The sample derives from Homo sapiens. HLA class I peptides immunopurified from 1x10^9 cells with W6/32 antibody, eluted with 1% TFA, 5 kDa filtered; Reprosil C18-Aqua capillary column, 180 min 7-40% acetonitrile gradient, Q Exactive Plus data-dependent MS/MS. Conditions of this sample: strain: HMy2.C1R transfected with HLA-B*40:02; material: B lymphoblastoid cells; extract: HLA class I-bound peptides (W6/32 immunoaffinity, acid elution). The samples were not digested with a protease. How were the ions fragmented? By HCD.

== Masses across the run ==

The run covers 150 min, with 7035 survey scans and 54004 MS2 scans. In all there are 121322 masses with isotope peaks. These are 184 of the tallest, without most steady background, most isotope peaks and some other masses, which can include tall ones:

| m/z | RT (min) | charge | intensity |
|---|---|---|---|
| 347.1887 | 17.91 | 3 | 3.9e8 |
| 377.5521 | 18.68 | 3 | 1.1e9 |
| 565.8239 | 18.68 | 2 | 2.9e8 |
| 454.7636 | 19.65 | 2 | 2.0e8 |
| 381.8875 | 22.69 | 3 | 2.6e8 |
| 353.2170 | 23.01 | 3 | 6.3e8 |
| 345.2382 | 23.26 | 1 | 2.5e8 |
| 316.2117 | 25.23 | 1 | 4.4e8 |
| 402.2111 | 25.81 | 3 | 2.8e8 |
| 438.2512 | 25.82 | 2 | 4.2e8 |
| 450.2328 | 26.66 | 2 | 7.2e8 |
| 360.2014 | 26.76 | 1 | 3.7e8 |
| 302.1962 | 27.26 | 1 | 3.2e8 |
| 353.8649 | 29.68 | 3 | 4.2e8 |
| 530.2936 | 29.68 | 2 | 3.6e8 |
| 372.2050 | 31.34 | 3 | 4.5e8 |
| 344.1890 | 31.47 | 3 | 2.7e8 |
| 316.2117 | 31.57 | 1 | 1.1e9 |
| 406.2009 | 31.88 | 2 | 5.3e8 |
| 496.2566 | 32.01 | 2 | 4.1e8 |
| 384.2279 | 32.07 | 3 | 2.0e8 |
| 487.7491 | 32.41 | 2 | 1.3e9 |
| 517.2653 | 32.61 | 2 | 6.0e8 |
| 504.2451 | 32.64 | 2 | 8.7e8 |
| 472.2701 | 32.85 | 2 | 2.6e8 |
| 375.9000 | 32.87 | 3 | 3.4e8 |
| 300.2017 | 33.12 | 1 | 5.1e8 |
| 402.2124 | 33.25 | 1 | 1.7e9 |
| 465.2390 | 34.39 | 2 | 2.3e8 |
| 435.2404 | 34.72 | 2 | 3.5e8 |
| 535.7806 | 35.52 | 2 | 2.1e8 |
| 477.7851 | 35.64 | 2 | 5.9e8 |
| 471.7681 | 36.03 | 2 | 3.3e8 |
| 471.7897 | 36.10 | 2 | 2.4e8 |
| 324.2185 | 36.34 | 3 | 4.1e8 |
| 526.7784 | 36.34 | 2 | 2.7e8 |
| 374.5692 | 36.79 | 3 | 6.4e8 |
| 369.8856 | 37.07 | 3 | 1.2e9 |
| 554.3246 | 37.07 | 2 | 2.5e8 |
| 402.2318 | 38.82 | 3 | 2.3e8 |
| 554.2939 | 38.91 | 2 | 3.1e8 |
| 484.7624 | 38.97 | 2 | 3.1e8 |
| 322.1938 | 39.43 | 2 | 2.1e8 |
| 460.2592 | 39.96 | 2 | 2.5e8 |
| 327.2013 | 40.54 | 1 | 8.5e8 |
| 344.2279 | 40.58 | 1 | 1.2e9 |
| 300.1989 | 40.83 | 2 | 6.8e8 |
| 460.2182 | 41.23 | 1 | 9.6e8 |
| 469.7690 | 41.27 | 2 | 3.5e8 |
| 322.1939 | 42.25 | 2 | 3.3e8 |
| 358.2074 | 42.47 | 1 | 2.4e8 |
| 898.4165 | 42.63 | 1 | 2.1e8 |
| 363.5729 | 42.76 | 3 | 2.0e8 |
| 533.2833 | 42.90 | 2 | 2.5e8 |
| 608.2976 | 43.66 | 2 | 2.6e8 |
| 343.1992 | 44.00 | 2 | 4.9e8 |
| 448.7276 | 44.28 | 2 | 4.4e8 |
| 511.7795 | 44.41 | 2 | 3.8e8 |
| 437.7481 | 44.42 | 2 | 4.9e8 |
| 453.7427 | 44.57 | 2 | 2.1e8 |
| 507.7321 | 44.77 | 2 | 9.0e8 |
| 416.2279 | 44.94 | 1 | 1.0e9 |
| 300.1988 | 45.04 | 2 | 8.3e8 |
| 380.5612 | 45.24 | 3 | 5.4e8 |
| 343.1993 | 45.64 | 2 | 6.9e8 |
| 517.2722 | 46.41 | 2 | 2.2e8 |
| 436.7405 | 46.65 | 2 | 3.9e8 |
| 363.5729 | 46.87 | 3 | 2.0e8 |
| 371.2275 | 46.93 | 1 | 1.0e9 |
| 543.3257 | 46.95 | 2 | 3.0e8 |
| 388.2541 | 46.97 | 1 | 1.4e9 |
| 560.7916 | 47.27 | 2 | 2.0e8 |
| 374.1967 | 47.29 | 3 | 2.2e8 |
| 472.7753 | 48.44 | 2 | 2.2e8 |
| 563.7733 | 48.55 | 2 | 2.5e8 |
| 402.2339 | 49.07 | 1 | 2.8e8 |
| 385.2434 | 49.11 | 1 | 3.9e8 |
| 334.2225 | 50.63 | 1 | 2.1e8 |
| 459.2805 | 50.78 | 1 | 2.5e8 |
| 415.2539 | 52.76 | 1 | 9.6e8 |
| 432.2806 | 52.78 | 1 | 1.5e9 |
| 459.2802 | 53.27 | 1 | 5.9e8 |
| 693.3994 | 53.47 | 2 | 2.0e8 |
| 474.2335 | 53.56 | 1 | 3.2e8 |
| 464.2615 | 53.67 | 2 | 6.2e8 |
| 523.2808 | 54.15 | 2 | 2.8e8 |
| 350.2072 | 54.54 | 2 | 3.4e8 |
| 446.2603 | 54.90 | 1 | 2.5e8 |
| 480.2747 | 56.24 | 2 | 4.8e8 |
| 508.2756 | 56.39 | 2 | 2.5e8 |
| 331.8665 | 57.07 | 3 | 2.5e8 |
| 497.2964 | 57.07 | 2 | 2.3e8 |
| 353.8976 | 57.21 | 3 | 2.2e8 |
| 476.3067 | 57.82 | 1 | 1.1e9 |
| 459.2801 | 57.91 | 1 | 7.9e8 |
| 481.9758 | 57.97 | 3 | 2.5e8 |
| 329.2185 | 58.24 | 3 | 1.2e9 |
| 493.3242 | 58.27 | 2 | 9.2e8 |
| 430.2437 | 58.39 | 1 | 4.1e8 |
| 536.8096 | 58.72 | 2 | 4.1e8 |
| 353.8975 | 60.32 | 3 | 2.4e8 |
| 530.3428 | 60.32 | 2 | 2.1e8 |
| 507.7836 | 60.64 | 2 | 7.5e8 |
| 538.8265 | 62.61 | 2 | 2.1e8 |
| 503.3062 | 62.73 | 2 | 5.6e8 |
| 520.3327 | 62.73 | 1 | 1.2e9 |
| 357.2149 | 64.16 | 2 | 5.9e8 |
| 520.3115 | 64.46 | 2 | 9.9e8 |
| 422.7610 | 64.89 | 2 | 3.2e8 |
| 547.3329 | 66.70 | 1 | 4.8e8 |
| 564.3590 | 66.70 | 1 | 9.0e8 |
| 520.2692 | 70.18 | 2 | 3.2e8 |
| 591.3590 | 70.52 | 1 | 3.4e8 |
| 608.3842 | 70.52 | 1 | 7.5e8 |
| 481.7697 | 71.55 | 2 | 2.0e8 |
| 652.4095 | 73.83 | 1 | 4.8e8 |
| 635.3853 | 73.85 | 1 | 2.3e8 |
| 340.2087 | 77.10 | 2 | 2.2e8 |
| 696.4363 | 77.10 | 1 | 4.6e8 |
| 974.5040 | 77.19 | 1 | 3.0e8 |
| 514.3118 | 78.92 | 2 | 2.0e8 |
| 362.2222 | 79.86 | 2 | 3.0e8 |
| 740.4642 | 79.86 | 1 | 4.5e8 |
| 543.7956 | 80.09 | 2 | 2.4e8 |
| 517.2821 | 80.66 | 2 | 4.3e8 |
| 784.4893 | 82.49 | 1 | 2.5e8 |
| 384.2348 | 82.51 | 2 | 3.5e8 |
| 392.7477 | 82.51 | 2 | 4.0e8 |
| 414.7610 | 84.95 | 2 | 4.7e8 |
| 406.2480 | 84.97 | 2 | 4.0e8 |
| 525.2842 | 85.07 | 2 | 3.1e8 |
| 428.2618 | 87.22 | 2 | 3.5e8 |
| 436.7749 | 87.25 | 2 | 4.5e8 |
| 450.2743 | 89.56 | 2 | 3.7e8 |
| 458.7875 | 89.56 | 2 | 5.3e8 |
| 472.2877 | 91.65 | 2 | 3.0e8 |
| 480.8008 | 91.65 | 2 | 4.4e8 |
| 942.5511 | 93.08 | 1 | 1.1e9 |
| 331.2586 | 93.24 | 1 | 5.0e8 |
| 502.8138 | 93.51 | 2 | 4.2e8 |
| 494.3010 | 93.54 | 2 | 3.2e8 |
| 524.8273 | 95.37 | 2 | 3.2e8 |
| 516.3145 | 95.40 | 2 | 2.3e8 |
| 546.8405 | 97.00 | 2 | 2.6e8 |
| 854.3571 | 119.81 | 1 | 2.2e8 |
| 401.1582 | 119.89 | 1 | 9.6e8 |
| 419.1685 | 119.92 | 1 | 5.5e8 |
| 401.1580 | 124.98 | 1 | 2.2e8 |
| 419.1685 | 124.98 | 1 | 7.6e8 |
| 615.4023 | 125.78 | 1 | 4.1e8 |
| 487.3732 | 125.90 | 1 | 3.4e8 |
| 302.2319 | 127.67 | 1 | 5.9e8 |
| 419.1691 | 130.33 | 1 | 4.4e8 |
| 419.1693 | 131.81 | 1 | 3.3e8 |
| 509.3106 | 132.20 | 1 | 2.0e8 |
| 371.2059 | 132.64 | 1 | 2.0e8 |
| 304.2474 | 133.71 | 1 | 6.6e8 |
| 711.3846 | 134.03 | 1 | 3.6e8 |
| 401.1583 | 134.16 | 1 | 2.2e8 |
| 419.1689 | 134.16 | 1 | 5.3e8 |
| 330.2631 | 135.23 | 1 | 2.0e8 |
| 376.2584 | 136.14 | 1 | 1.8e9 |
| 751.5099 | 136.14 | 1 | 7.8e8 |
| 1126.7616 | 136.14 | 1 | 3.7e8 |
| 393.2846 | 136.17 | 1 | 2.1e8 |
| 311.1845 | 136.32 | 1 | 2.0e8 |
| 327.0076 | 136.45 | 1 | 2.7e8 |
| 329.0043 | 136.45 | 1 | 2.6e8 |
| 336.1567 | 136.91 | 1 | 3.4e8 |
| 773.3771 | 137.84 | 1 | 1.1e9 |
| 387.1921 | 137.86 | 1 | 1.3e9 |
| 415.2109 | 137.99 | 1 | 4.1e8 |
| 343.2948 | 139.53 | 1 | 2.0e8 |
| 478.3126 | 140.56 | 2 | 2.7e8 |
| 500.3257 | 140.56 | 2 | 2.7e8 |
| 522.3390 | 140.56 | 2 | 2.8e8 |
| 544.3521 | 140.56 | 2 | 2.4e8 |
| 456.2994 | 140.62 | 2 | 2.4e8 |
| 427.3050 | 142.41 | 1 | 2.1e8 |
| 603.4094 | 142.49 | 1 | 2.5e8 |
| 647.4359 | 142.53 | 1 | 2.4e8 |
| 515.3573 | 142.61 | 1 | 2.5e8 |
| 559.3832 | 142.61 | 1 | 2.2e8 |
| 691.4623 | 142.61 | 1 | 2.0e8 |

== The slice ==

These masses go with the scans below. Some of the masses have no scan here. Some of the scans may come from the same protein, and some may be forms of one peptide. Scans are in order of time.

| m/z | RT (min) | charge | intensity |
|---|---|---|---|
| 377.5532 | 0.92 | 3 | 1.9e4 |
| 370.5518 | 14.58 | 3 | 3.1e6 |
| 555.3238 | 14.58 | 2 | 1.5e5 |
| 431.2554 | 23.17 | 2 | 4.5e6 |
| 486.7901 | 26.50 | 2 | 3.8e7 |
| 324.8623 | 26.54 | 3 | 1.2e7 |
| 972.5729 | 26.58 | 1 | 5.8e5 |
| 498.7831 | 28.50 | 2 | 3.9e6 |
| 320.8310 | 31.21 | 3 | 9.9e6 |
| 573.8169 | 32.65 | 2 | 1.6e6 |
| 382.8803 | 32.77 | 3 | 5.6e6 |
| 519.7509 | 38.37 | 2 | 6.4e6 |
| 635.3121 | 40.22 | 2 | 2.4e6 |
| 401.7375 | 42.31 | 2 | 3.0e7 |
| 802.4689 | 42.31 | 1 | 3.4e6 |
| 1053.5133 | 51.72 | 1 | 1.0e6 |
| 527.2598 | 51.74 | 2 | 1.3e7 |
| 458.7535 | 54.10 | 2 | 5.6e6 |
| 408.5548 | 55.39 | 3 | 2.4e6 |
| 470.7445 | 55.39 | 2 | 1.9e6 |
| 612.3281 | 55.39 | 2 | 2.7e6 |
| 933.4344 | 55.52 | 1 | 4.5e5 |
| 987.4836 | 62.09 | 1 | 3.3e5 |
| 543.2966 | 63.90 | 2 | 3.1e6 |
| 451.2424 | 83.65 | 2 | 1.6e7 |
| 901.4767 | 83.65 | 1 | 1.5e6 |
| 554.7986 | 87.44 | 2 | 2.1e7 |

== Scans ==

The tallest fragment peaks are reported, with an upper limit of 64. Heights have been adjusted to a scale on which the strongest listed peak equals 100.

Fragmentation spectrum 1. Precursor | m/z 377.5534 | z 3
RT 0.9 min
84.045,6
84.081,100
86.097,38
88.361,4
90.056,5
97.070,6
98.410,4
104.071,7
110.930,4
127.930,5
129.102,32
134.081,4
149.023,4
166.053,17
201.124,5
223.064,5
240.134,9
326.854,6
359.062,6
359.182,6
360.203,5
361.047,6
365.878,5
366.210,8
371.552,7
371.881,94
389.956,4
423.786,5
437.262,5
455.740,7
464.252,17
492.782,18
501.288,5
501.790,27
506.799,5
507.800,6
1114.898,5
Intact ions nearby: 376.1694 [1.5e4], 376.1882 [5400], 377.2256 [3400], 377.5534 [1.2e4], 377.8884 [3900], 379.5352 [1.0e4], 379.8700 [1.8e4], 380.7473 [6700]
Rank 1: unidentified

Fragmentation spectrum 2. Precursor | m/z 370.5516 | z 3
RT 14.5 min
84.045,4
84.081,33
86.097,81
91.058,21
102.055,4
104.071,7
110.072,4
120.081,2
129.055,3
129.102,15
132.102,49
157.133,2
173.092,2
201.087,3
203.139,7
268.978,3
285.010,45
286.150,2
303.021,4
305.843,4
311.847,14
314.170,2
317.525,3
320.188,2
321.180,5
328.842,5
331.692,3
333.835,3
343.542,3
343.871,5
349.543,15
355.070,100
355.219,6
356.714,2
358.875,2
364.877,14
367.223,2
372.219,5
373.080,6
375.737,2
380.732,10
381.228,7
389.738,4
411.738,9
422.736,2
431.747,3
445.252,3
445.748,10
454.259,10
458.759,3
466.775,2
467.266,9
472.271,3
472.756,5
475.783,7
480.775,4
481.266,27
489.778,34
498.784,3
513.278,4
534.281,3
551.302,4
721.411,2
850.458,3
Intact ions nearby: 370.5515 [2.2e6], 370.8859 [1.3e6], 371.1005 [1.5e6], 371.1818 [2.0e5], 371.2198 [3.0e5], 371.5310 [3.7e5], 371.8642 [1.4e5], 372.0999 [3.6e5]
Rank 1: KERHKVEAL
Confidence: 99%
Protein: Ubinuclein-1 (UBN1, Q9NPG3)
Matched peaks:
ion	m/z
imm. E-H2O	84.045
imm. K-NH3	84.081
imm. L/I	86.097
imm. E	102.055
imm. H	110.072
y1	132.102
int EA-CO	173.092
int EA	201.087
y2	203.139
int ER	286.150
y3-H2O	314.170
b5-NH3(2+)	331.692
parent-NH3(3+)	364.877
b6-H2O(2+)	380.732
b6-NH3(2+)	381.228
b6(2+)	389.738
b7-H2O(2+)	445.252
b7-NH3(2+)	445.748
b7(2+)	454.259
b8-H2O(2+)	480.775
b8-NH3(2+)	481.266
b8(2+)	489.778
b4-NH3	534.281
b4	551.302

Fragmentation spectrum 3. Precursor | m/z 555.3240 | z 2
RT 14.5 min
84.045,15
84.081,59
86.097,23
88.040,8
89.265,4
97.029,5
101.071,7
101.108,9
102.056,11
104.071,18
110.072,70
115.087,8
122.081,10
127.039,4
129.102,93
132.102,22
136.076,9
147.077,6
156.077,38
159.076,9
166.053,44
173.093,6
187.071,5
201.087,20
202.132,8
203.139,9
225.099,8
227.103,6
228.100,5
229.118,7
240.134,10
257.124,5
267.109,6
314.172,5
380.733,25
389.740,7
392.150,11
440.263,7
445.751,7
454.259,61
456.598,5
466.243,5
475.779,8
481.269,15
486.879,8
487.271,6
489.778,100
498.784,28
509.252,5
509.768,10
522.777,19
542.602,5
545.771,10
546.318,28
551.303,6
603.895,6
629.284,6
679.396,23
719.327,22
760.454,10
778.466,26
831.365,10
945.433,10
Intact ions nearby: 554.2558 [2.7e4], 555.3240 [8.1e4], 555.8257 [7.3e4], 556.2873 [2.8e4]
Same neutral mass as scan 2, at another charge and at about the same time. Recurring here: scan 2's b4, b6(2+), b7(2+), b8(2+), y1 and y2.
Rank 1: KERHKVEAL
Confidence: 98%
Protein: Ubinuclein-1 (UBN1, Q9NPG3)
Matched peaks:
ion	m/z
imm. E-H2O	84.045
imm. K-NH3	84.081
imm. L/I	86.097
a1	101.108
imm. E	102.056
imm. H	110.072
y1	132.102
int EA-CO	173.093
int EA	201.087
y2	203.139
int VE	229.118
b2-H2O	240.134
y3-H2O	314.172
b6-H2O(2+)	380.733
b6(2+)	389.740
b7-NH3(2+)	445.751
b7(2+)	454.259
b8-NH3(2+)	481.269
b8(2+)	489.778
parent-H2O(2+)	546.318
b4	551.303
b5	679.396
b6-H2O	760.454
b6	778.466

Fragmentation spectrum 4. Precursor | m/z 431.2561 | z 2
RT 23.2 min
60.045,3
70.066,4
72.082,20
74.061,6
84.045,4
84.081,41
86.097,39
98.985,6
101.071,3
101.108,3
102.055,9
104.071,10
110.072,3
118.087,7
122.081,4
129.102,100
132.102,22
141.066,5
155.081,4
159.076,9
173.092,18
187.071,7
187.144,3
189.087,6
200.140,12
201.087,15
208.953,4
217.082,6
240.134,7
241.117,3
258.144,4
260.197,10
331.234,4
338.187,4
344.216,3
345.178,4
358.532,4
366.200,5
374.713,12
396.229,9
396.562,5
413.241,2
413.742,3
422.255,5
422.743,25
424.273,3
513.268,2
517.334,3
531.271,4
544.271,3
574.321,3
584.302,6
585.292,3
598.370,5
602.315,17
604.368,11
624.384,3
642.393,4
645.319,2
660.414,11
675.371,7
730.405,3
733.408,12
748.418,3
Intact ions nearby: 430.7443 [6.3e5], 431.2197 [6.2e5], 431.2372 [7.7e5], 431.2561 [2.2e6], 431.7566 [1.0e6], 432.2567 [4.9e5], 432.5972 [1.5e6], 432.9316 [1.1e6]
Rank 1: KESSVAKL
Confidence: 98%
Protein: MOB-like protein phocein (MOB4, Q9Y3A3)
Matched peaks:
ion	m/z
imm. S	60.045
imm. V	72.082
imm. E-H2O	84.045
imm. K-NH3	84.081
imm. L/I	86.097
a1	101.108
imm. E	102.055
y1	132.102
b2-H2O	240.134
b2-NH3	241.117
b2	258.144
y2	260.197
y3	331.234
b3	345.178
parent-H2O(2+)	422.255
parent-NH3(2+)	422.743
b5-H2O	513.268
y5	517.334
b5	531.271
a6	574.321
b6-H2O	584.302
b6-NH3	585.292
b6	602.315
y6	604.368
b7	730.405
y7	733.408

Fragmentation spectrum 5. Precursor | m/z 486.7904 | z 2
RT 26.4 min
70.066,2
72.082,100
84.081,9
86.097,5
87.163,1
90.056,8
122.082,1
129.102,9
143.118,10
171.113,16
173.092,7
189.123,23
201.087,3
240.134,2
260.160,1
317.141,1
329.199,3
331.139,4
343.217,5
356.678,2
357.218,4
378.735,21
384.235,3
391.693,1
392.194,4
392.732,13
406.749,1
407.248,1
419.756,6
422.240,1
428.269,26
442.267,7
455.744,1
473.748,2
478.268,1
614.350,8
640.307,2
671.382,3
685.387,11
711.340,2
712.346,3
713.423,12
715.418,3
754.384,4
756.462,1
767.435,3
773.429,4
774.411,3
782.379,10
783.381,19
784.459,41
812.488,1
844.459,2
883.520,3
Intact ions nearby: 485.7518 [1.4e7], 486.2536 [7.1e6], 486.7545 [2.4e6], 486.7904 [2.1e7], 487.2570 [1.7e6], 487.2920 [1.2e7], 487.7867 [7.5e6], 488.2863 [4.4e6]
Rank 1: KEKEVVAVA
Confidence: 99%
Protein: Serine/threonine-protein kinase SMG1 (SMG1, Q96Q15)
Matched peaks:
ion	m/z
imm. V	72.082
imm. K-NH3	84.081
y1	90.056
y2-H2O	171.113
y2	189.123
b2-H2O	240.134
y3	260.160
b6(2+)	357.218
b7(2+)	392.732
b8(2+)	442.267
parent-NH3(2+)	478.268
b5	614.350
b6	713.423
a7	756.462
b7-NH3	767.435
b7	784.459
b8	883.520

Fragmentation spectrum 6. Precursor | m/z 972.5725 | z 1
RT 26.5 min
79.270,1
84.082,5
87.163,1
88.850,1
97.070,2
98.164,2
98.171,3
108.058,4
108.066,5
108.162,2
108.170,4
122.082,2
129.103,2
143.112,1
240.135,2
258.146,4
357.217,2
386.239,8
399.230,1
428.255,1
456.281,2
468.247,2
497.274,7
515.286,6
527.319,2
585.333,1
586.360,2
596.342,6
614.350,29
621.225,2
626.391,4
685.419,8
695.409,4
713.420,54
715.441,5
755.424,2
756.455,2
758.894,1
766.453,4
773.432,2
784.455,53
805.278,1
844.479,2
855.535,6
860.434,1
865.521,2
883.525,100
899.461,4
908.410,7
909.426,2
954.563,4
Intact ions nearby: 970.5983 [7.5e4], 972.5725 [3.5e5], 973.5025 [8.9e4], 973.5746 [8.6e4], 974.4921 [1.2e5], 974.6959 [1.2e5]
Same neutral mass as scan 5, in a different charge state and at about the same time. Shared peaks include scan 5's b5, b6, b7 and b8.
Rank 1: KEKEVVAVA
Confidence: 99%
Protein: Serine/threonine-protein kinase SMG1 (SMG1, Q96Q15)
Matched peaks:
ion	m/z
imm. K-NH3	84.082
b2	258.146
b3	386.239
int KEVV	456.281
b4-H2O	497.274
b4	515.286
a5	586.360
b5-H2O	596.342
b5	614.350
b6-H2O	695.409
b6	713.420
y7	715.441
b7-H2O	766.453
b7	784.455
y8	844.479
a8	855.535
b8-H2O	865.521
b8	883.525
parent-H2O	954.563

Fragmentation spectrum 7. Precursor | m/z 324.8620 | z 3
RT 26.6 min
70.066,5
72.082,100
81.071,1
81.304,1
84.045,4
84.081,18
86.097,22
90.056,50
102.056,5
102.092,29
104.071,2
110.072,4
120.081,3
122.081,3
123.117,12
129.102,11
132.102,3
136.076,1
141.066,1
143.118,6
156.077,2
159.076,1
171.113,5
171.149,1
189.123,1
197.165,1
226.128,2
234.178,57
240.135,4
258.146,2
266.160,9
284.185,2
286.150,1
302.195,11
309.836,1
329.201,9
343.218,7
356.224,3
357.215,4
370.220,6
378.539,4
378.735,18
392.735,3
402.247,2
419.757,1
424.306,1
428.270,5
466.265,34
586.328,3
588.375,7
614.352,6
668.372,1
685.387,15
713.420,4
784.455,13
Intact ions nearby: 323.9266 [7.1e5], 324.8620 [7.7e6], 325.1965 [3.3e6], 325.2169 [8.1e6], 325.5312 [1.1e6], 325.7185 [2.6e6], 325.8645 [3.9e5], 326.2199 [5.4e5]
Same neutral mass as scan 6, at another charge and at about the same time. The peaks in common include scan 6's b2, b5, b6 and b7.
Rank 1: KEKEVVAVA
Confidence: 99%
Protein: Serine/threonine-protein kinase SMG1 (SMG1, Q96Q15)
Matched peaks:
ion	m/z
imm. V	72.082
imm. E-H2O	84.045
imm. K-NH3	84.081
y1	90.056
imm. E	102.056
y2-H2O	171.113
y2	189.123
b2-H2O	240.135
b2	258.146
b6(2+)	357.215
b7(2+)	392.735
b5	614.352
b6	713.420
b7	784.455

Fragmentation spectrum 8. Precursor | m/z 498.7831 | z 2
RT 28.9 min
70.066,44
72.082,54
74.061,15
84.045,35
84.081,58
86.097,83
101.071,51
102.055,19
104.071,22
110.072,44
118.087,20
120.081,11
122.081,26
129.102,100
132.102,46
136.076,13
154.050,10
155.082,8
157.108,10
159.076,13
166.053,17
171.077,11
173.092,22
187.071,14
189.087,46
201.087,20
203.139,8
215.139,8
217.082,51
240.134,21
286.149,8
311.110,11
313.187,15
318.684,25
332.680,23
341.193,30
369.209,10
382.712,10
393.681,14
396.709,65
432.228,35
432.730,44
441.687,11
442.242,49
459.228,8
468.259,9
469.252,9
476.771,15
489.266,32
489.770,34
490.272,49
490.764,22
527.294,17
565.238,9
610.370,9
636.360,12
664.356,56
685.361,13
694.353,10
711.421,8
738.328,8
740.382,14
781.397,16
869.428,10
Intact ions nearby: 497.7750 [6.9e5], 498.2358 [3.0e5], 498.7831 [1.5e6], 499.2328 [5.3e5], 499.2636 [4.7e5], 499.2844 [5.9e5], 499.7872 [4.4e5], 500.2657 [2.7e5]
Rank 1: no confident match

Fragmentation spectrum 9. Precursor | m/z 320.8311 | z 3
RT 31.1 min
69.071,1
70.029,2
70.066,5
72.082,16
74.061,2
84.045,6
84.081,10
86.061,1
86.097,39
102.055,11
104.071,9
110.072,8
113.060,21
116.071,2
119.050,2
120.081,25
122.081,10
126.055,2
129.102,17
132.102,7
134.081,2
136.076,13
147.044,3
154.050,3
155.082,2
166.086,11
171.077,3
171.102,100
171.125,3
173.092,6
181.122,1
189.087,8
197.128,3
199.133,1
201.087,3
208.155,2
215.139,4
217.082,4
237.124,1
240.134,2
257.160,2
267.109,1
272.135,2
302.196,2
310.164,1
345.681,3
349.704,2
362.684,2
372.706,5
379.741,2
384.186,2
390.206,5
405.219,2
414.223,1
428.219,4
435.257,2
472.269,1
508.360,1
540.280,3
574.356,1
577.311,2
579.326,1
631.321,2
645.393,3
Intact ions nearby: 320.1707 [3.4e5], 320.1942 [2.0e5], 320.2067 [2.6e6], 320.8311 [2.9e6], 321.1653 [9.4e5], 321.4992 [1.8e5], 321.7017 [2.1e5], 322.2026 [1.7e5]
Rank 1: SEIKHEAF
Confidence: 98%
Protein: Serine/threonine-protein kinase SMG1 (SMG1, Q96Q15)
Matched peaks:
ion	m/z
imm. E-H2O	84.045
imm. K-NH3	84.081
imm. L/I	86.097
imm. E	102.055
imm. H	110.072
imm. F	120.081
y1	166.086
a2	189.087
b2	217.082
y2	237.124
b6(2+)	362.684
y6(2+)	372.706
y7-H2O(2+)	428.219
b5-H2O	577.311
y5	631.321

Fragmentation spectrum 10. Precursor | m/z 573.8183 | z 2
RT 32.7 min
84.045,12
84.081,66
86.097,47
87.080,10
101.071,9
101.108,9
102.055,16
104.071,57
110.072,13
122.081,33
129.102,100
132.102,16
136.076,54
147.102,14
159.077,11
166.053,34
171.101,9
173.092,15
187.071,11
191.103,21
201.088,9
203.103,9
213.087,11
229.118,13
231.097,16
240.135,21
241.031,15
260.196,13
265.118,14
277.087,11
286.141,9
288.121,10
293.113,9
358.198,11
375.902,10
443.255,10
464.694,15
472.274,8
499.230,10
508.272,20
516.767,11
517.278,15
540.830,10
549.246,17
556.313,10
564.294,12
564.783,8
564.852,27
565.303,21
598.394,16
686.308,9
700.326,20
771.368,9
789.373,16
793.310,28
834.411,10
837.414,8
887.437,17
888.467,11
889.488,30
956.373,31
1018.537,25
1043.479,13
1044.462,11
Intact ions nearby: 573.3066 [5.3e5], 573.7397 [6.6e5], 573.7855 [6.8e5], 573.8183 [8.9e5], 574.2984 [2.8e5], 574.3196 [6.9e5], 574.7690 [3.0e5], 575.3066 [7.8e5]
Rank 1: KEFNRPDKL
Confidence: 99%
Protein: Zinc finger protein 341 (ZNF341, Q9BYN7)
Matched peaks:
ion	m/z
imm. E-H2O	84.045
imm. K-NH3	84.081
imm. L/I	86.097
a1	101.108
imm. E	102.055
y1	132.102
b2-H2O	240.135
y2	260.196
y3-NH3	358.198
y4	472.274
b8(2+)	508.272
parent-NH3(2+)	565.303
b7	887.437
y7	889.488
y8	1018.537

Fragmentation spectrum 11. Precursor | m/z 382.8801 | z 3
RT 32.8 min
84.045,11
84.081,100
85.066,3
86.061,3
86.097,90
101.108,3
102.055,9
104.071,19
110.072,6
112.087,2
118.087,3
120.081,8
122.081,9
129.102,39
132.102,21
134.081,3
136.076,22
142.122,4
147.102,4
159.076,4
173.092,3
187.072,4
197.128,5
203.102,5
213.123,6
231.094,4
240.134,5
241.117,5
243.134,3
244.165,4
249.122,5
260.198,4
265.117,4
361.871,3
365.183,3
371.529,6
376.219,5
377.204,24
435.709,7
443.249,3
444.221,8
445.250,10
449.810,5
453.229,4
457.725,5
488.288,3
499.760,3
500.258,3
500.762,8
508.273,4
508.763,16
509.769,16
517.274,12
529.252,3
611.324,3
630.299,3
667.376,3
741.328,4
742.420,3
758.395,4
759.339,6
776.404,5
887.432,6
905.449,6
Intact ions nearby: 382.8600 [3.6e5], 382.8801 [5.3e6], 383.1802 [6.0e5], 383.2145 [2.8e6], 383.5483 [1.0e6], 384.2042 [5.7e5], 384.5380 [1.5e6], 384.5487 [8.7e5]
Same neutral mass as scan 10, at another charge and at about the same time. Recurring here: that scan's b7, b8(2+), y1 and y2.
Rank 1: KEFNRPDKL
Confidence: 99%
Protein: Zinc finger protein 341 (ZNF341, Q9BYN7)
Matched peaks:
ion	m/z
imm. E-H2O	84.045
imm. K-NH3	84.081
imm. L/I	86.097
a1	101.108
imm. E	102.055
imm. R-NH3	112.087
imm. F	120.081
y1	132.102
b2-H2O	240.134
b2-NH3	241.117
y2	260.198
parent-NH3(3+)	377.204
b7-NH3(2+)	435.709
b7(2+)	444.221
y7(2+)	445.250
b8-NH3(2+)	499.760
b8-NH3(2+) isotope	500.258
y8-H2O(2+)	500.762
b8(2+)	508.273
y8(2+)	509.769
y6	742.420
b7	887.432

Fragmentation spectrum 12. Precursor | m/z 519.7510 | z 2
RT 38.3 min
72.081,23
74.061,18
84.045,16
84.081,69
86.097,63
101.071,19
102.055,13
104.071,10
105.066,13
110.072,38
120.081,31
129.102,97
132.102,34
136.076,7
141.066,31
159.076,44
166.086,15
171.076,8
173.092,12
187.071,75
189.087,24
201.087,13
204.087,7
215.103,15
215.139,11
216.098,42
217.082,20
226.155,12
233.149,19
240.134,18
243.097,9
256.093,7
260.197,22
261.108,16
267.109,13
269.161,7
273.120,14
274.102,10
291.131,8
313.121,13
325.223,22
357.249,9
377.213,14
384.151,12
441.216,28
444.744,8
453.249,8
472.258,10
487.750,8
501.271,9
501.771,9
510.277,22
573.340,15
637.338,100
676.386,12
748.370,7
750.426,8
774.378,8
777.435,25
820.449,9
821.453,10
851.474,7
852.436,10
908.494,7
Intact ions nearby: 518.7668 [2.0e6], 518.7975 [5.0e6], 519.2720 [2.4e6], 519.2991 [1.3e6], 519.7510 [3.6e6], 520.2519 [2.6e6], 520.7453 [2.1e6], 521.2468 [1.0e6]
Rank 1: GESQPVKM(ox)F
Confidence: 99%
Protein: Clathrin heavy chain 1 (CLTC, Q00610)
Matched peaks:
ion	m/z
imm. V	72.081
imm. E-H2O	84.045
imm. K-NH3	84.081
imm. Q	101.071
imm. E	102.055
imm. F	120.081
a2	159.076
y1	166.086
b2	187.071
b3-H2O	256.093
b3	274.102
y2	313.121
int PVK	325.223
b4-H2O	384.151
y3	441.216
int PVKM(ox)	472.258
parent-CH4SO(2+)	487.750
y5-CH4SO	573.340
y5	637.338
y6-NH3	748.370
y7	852.436

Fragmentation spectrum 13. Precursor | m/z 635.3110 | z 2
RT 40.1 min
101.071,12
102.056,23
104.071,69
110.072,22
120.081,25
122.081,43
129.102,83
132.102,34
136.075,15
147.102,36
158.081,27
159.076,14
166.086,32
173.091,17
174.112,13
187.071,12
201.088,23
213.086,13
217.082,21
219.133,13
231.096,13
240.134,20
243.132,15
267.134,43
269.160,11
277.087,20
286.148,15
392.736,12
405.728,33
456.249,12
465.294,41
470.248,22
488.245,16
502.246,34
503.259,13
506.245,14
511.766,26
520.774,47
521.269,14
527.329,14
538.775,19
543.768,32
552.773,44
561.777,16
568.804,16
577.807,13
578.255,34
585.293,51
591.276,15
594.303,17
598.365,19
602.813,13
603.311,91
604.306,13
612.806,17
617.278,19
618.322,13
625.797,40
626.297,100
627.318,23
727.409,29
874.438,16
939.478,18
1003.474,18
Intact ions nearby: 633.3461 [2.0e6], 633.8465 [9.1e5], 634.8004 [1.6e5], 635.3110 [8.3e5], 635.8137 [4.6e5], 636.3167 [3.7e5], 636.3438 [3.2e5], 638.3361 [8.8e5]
Rank 1: REKLAEM(ox)ETF
Confidence: 99%
Protein: Ceramide transfer protein (CERT1, Q9Y5P4)
Matched peaks:
ion	m/z
imm. E	102.056
imm. F	120.081
y1	166.086
y2	267.134
b2	286.148
b8(2+)	502.246
b4	527.329
b9-H2O(2+)	543.768
b9(2+)	552.773
b5	598.365
parent-CH4SO(2+)	603.311
parent-H2O(2+)	626.297
b6	727.409
b7	874.438

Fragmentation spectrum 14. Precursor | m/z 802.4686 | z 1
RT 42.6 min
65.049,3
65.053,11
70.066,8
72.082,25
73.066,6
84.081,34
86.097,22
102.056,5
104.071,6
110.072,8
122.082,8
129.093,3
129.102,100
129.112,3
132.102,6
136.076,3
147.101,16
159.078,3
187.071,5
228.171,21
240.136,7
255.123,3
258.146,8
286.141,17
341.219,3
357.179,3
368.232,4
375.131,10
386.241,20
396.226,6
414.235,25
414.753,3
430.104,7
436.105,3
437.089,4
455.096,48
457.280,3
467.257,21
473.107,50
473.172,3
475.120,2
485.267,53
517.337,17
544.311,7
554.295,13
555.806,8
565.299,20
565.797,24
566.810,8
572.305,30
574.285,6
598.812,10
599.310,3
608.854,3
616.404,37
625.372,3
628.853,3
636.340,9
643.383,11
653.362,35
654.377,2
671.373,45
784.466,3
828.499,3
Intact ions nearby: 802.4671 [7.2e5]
Rank 1: ADVKASVL
Confidence: 99%
Protein: Nuclear pore complex protein Nup93 (NUP93, Q8N1F7)
Matched peaks:
ion	m/z
imm. V	72.082
imm. K-NH3	84.081
imm. L/I	86.097
y1	132.102
a2	159.078
b2	187.071
int VK	228.171
a3	258.146
b3	286.141
a4	386.241
b4-H2O	396.226
b4	414.235
a5	457.280
b5-H2O	467.257
b5	485.267
y5	517.337
a6	544.311
b6-H2O	554.295
b6	572.305
y6	616.404
a7	643.383
b7-H2O	653.362
b7	671.373

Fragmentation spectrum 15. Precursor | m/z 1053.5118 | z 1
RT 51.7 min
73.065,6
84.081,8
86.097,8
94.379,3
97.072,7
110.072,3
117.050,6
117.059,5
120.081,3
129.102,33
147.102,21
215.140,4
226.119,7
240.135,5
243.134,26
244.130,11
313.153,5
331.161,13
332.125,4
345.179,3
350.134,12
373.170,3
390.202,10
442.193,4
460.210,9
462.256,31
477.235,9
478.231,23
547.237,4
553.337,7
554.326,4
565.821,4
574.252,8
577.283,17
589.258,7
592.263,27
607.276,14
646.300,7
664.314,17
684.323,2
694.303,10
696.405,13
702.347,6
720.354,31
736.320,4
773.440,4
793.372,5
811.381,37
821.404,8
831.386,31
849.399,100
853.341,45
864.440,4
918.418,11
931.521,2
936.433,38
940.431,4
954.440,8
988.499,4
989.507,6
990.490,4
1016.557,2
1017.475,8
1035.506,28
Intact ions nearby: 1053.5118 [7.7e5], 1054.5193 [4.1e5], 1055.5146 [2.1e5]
Rank 1: IEFSDKESV
Confidence: 99%
Protein: Polyadenylate-binding protein 2 (PABPN1, Q86U42)
Matched peaks:
ion	m/z
imm. K-NH3	84.081
imm. L/I	86.097
imm. F	120.081
a2	215.140
b2	243.134
int DK	244.130
int SDK-H2O	313.153
int SDK	331.161
int FSD-H2O	332.125
int KES	345.179
int FSD	350.134
int DKE	373.170
b3	390.202
y4	462.256
b4	477.235
int FSDK	478.231
b5-H2O	574.252
y5	577.283
b5	592.263
y6-H2O	646.300
y6	664.314
b6-H2O	702.347
b6	720.354
y7-H2O	793.372
y7	811.381
a7	821.404
b7-H2O	831.386
b7	849.399
b8-H2O	918.418
b8	936.433
y8	940.431
parent-H2O	1035.506

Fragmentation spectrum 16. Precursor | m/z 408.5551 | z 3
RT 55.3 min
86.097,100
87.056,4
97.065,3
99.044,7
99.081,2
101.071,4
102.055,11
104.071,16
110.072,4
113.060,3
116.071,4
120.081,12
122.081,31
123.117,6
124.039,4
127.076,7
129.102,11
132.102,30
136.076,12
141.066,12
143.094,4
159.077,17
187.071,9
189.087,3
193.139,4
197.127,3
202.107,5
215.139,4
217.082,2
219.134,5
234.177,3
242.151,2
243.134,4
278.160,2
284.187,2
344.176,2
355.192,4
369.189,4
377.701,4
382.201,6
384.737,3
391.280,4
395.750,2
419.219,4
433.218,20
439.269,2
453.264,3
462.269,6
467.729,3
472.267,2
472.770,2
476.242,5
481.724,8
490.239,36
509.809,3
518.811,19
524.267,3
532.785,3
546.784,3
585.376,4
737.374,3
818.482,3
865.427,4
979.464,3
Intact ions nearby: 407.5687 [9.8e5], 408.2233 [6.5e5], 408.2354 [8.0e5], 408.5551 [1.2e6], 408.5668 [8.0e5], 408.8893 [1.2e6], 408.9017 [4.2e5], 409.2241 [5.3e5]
Rank 1: SEHRNLQNLL
Confidence: 99%
Protein: Clathrin heavy chain 1 (CLTC, Q00610) (or a close relative)
Matched peaks:
ion	m/z
imm. L/I	86.097
imm. N	87.056
imm. Q	101.071
imm. E	102.055
imm. H	110.072
y1	132.102
a2	189.087
b2	217.082
int LQ	242.151
b6(2+)	369.189
b7(2+)	433.218
b8-NH3(2+)	481.724
b8(2+)	490.239
b9(2+)	546.784
b6	737.374
b7	865.427
b8	979.464

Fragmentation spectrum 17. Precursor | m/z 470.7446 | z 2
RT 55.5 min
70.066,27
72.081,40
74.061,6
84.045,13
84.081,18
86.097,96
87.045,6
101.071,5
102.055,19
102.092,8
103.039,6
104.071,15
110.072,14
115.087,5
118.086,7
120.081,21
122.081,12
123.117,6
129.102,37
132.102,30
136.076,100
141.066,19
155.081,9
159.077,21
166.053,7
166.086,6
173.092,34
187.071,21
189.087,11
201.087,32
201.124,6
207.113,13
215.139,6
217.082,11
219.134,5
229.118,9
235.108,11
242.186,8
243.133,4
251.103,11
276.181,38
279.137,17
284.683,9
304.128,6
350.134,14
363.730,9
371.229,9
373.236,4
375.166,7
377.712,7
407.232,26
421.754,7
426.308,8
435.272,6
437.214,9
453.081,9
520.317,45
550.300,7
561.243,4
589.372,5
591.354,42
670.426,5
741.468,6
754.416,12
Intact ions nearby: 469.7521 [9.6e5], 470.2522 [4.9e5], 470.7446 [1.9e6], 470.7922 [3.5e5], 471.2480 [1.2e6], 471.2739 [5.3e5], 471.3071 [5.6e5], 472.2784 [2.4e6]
Rank 1: ADYAIKIM(ox)
Confidence: 99%
Protein: Splicing factor 3B subunit 4 (SF3B4, Q15427)
Matched peaks:
ion	m/z
imm. K-NH3	84.081
imm. L/I	86.097
y1-CH4SO	102.055
imm. Y	136.076
a2	159.077
y1	166.053
b2	187.071
y2-CH4SO	215.139
y2	279.137
b3	350.134
y6(2+)	377.712
y3	407.232
int AIKI	426.308
y4	520.317
y5	591.354
y6	754.416

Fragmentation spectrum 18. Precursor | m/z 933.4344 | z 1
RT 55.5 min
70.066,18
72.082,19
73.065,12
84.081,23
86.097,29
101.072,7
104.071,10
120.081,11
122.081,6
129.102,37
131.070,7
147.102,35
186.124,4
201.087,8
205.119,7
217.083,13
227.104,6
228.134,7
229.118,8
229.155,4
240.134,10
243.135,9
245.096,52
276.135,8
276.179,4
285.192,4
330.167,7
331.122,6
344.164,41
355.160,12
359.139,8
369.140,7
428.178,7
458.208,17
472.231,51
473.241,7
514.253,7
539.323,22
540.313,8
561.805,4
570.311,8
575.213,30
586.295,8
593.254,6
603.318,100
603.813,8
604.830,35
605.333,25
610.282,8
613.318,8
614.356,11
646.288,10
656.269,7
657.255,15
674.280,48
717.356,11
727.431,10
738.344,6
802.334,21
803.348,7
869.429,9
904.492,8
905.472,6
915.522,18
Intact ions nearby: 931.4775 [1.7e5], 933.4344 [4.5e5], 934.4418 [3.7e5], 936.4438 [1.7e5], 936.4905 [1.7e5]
Rank 1: SENPM(ox)VQL
Confidence: 99%
Protein: Ubiquitin carboxyl-terminal hydrolase 28 (USP28, Q96RU2)
Matched peaks:
ion	m/z
imm. P	70.066
imm. V	72.082
imm. L/I	86.097
imm. Q	101.072
b2	217.083
b3	331.122
int PM(ox)V	344.164
int NPM(ox)	359.139
b4	428.178
int NPM(ox)V	458.208
y5-CH4SO	539.323
b5	575.213
y5-NH3	586.295
y5	603.318
b6-CH4SO	610.282
a6	646.288
b6-H2O	656.269
b6-NH3	657.255
b6	674.280
y6	717.356
b7-CH4SO	738.344
b7	802.334

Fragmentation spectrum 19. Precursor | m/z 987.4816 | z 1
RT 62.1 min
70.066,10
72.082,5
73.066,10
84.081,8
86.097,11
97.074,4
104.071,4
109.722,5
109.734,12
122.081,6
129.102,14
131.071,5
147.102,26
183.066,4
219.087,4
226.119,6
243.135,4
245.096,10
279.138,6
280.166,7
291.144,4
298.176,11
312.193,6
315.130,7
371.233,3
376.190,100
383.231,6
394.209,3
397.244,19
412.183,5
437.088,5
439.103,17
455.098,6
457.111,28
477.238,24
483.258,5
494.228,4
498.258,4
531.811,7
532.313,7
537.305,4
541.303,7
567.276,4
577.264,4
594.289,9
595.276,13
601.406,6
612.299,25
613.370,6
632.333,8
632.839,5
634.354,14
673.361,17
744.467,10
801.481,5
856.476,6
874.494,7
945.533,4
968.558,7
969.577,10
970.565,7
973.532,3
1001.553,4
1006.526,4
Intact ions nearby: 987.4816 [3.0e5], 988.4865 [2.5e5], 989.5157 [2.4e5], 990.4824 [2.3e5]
Rank 1: AENPVTPM(ox)L
Confidence: 99%
Protein: Protein arginine methyltransferase NDUFAF7, mitochondrial (NDUFAF7, Q7L592)
Matched peaks:
ion	m/z
imm. P	70.066
imm. V	72.082
imm. L/I	86.097
y2	279.138
int PVT-H2O	280.166
int PVT	298.176
y3-CH4SO	312.193
b3	315.130
y3	376.190
b4	412.183
y4	477.238
b5-NH3	494.228
b6-H2O	594.289
b6-NH3	595.276
b6	612.299
y6	673.361

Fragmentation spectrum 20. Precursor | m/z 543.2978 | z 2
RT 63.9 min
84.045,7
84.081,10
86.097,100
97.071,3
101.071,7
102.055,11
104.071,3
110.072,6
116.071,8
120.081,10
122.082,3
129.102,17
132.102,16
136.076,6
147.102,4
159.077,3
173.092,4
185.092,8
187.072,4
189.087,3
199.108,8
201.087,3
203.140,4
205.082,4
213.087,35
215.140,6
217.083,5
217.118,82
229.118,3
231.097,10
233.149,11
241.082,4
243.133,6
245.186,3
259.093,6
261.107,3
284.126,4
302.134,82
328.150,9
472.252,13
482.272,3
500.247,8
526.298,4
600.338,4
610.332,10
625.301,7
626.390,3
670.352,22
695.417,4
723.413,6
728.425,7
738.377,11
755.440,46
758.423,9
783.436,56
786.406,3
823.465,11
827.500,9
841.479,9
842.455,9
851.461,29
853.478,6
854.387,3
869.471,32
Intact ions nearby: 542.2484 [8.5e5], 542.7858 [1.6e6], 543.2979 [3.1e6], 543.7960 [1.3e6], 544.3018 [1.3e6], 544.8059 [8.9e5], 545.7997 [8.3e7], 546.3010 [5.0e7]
Rank 1: EEVERLLPT
Confidence: 60%
Protein: Caspase-10 (CASP10, Q92851), if the peptide is right
Matched peaks:
ion	m/z
imm. E-H2O	84.045
imm. L/I	86.097
a1	102.055
y2-H2O	199.108
y2	217.118
a2	231.097
b2-H2O	241.082
b2	259.093
b5-H2O	625.301
y6	728.425
b6-H2O	738.377
y7	827.500
a7	841.479
b7-H2O	851.461
b7	869.471

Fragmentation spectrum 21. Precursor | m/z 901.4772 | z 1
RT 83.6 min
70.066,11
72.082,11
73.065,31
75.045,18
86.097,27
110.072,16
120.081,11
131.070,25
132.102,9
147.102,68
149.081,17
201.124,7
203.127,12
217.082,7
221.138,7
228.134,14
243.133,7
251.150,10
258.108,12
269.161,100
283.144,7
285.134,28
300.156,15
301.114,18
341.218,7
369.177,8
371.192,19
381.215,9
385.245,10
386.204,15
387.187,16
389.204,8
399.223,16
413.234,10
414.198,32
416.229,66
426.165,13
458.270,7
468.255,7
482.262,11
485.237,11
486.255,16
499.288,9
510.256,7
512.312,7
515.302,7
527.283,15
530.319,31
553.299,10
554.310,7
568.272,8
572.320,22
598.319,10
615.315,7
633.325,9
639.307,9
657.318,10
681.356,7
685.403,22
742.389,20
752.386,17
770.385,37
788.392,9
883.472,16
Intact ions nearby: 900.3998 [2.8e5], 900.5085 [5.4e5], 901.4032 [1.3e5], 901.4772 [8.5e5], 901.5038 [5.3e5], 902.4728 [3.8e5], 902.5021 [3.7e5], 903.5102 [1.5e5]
Rank 1: SEIGVFHL
Confidence: 99%
Protein: SH3KBP1-binding protein 1 (SHKBP1, Q8TBC3)
Matched peaks:
ion	m/z
imm. V	72.082
imm. L/I	86.097
imm. H	110.072
imm. F	120.081
y1	132.102
b2	217.082
y2-H2O	251.150
y2	269.161
int EIG	300.156
b4-H2O	369.177
b4	387.187
int EIGV	399.223
y3	416.229
b5	486.255
y4	515.302
y5	572.320
b6-H2O	615.315
b6	633.325
y6	685.403
a7	742.389
b7	770.385
parent-H2O	883.472

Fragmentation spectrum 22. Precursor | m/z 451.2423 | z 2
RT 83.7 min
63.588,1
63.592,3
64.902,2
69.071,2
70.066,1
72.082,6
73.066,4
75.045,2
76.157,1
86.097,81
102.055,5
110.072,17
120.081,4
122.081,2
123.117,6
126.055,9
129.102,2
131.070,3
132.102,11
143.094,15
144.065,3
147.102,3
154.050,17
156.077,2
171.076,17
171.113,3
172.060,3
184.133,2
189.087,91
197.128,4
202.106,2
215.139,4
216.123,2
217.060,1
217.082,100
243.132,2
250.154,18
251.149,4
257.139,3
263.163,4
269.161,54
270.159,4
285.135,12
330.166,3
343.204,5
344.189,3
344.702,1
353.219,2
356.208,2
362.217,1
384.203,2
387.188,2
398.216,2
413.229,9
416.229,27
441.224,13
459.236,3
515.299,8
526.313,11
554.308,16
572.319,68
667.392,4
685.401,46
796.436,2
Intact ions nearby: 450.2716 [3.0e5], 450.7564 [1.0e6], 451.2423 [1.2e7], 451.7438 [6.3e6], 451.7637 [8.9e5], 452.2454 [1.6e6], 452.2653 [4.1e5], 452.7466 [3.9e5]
The same neutral mass as scan 21, in a different charge state and at about the same time. Shared peaks include that scan's b2, b4, y1, y2, y3, y4, y5 and y6.
Rank 1: SEIGVFHL
Confidence: 99%
Protein: SH3KBP1-binding protein 1 (SHKBP1, Q8TBC3)
Matched peaks:
ion	m/z
imm. V	72.082
imm. L/I	86.097
imm. E	102.055
imm. H	110.072
imm. F	120.081
y1	132.102
int IG	171.113
a2	189.087
int EI-CO	215.139
b2	217.082
int EI	243.132
y2-H2O	251.149
int FH-CO	257.139
y2	269.161
int FH	285.135
b3	330.166
y6(2+)	343.204
int VFH	384.203
b4	387.188
y3-H2O	398.216
y3	416.229
int GVFH	441.224
y4	515.299
y5	572.319
y6	685.401
y7-H2O	796.436

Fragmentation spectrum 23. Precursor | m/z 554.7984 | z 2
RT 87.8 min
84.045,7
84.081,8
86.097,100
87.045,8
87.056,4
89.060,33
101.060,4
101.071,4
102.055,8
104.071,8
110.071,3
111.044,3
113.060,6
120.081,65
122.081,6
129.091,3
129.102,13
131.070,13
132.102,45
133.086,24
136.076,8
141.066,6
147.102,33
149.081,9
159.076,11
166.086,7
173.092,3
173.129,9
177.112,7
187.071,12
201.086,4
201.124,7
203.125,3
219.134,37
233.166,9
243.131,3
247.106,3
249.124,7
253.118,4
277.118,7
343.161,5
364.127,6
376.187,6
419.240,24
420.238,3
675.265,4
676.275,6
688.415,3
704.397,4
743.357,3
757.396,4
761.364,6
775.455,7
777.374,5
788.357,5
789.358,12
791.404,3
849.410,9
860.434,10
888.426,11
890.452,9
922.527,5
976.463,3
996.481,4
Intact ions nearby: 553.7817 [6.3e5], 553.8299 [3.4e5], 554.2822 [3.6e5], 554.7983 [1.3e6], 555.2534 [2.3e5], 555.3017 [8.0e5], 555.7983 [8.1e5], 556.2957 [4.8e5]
Rank 1: GEFSDKLLSL
Confidence: 99%
Protein: Tripartite motif-containing protein 26 (TRIM26, Q12899)
Matched peaks:
ion	m/z
imm. E-H2O	84.045
imm. K-NH3	84.081
imm. L/I	86.097
imm. E	102.055
imm. F	120.081
y1	132.102
a2	159.076
b2	187.071
y2-H2O	201.124
y2	219.134
int EF-CO	249.124
int EF	277.118
y6	688.415
y7	775.455
b7	777.374
b8	890.452
y8	922.527

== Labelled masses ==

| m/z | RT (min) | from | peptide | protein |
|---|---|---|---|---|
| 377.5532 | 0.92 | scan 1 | unknown | - |
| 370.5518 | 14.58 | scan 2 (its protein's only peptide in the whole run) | KERHKVEAL | UBN1 (rests on one peptide) |
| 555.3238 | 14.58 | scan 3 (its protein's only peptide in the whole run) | KERHKVEAL | UBN1 (rests on one peptide) |
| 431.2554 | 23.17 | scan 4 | KESSVAKL | MOB4 |
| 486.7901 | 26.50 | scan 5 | KEKEVVAVA | SMG1 |
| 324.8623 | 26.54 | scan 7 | KEKEVVAVA | SMG1 |
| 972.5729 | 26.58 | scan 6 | KEKEVVAVA | SMG1 |
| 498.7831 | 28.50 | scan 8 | unknown | - |
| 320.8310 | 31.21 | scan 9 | SEIKHEAF | SMG1 |
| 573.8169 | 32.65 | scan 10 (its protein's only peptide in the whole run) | KEFNRPDKL | ZNF341 (rests on one peptide) |
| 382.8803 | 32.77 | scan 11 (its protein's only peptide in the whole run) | KEFNRPDKL | ZNF341 (rests on one peptide) |
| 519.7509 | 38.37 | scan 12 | GESQPVKM(ox)F | CLTC |
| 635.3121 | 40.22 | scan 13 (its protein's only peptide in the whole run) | REKLAEM(ox)ETF | CERT1 (rests on one peptide) |
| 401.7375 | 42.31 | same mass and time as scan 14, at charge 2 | ADVKASVL | NUP93 |
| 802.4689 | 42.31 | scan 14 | ADVKASVL | NUP93 |
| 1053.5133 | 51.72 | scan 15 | IEFSDKESV | PABPN1 |
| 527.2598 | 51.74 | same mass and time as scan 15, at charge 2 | IEFSDKESV | PABPN1 |
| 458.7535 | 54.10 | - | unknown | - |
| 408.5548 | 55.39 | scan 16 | SEHRNLQNLL | CLTC (or a close relative) |
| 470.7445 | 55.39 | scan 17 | ADYAIKIM(ox) | SF3B4 |
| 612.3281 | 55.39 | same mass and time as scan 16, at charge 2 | SEHRNLQNLL | CLTC (or a close relative) |
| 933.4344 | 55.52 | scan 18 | SENPM(ox)VQL | USP28 |
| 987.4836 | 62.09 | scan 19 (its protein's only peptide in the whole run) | AENPVTPM(ox)L | NDUFAF7 (rests on one peptide) |
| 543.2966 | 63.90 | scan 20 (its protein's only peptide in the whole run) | EEVERLLPT (uncertain) | CASP10, if the peptide is right (rests on one peptide) |
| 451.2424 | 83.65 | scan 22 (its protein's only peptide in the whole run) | SEIGVFHL | SHKBP1 (rests on one peptide) |
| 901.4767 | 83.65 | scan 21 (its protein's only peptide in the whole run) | SEIGVFHL | SHKBP1 (rests on one peptide) |
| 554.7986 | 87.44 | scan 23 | GEFSDKLLSL | TRIM26 |

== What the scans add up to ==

- Scans 5, 6, 7 and 9: 2 peptides of Serine/threonine-protein kinase SMG1 (SMG1, Q96Q15). These scans cover residues 537-545 and 590-597 of its 3661 residues.
- Scans 12 and 16: 2 peptides of Clathrin heavy chain 1 (CLTC, Q00610). These scans cover residues 134-142 and 1019-1028 of its 1675 residues. 1 of the peptides could also come from a close relative.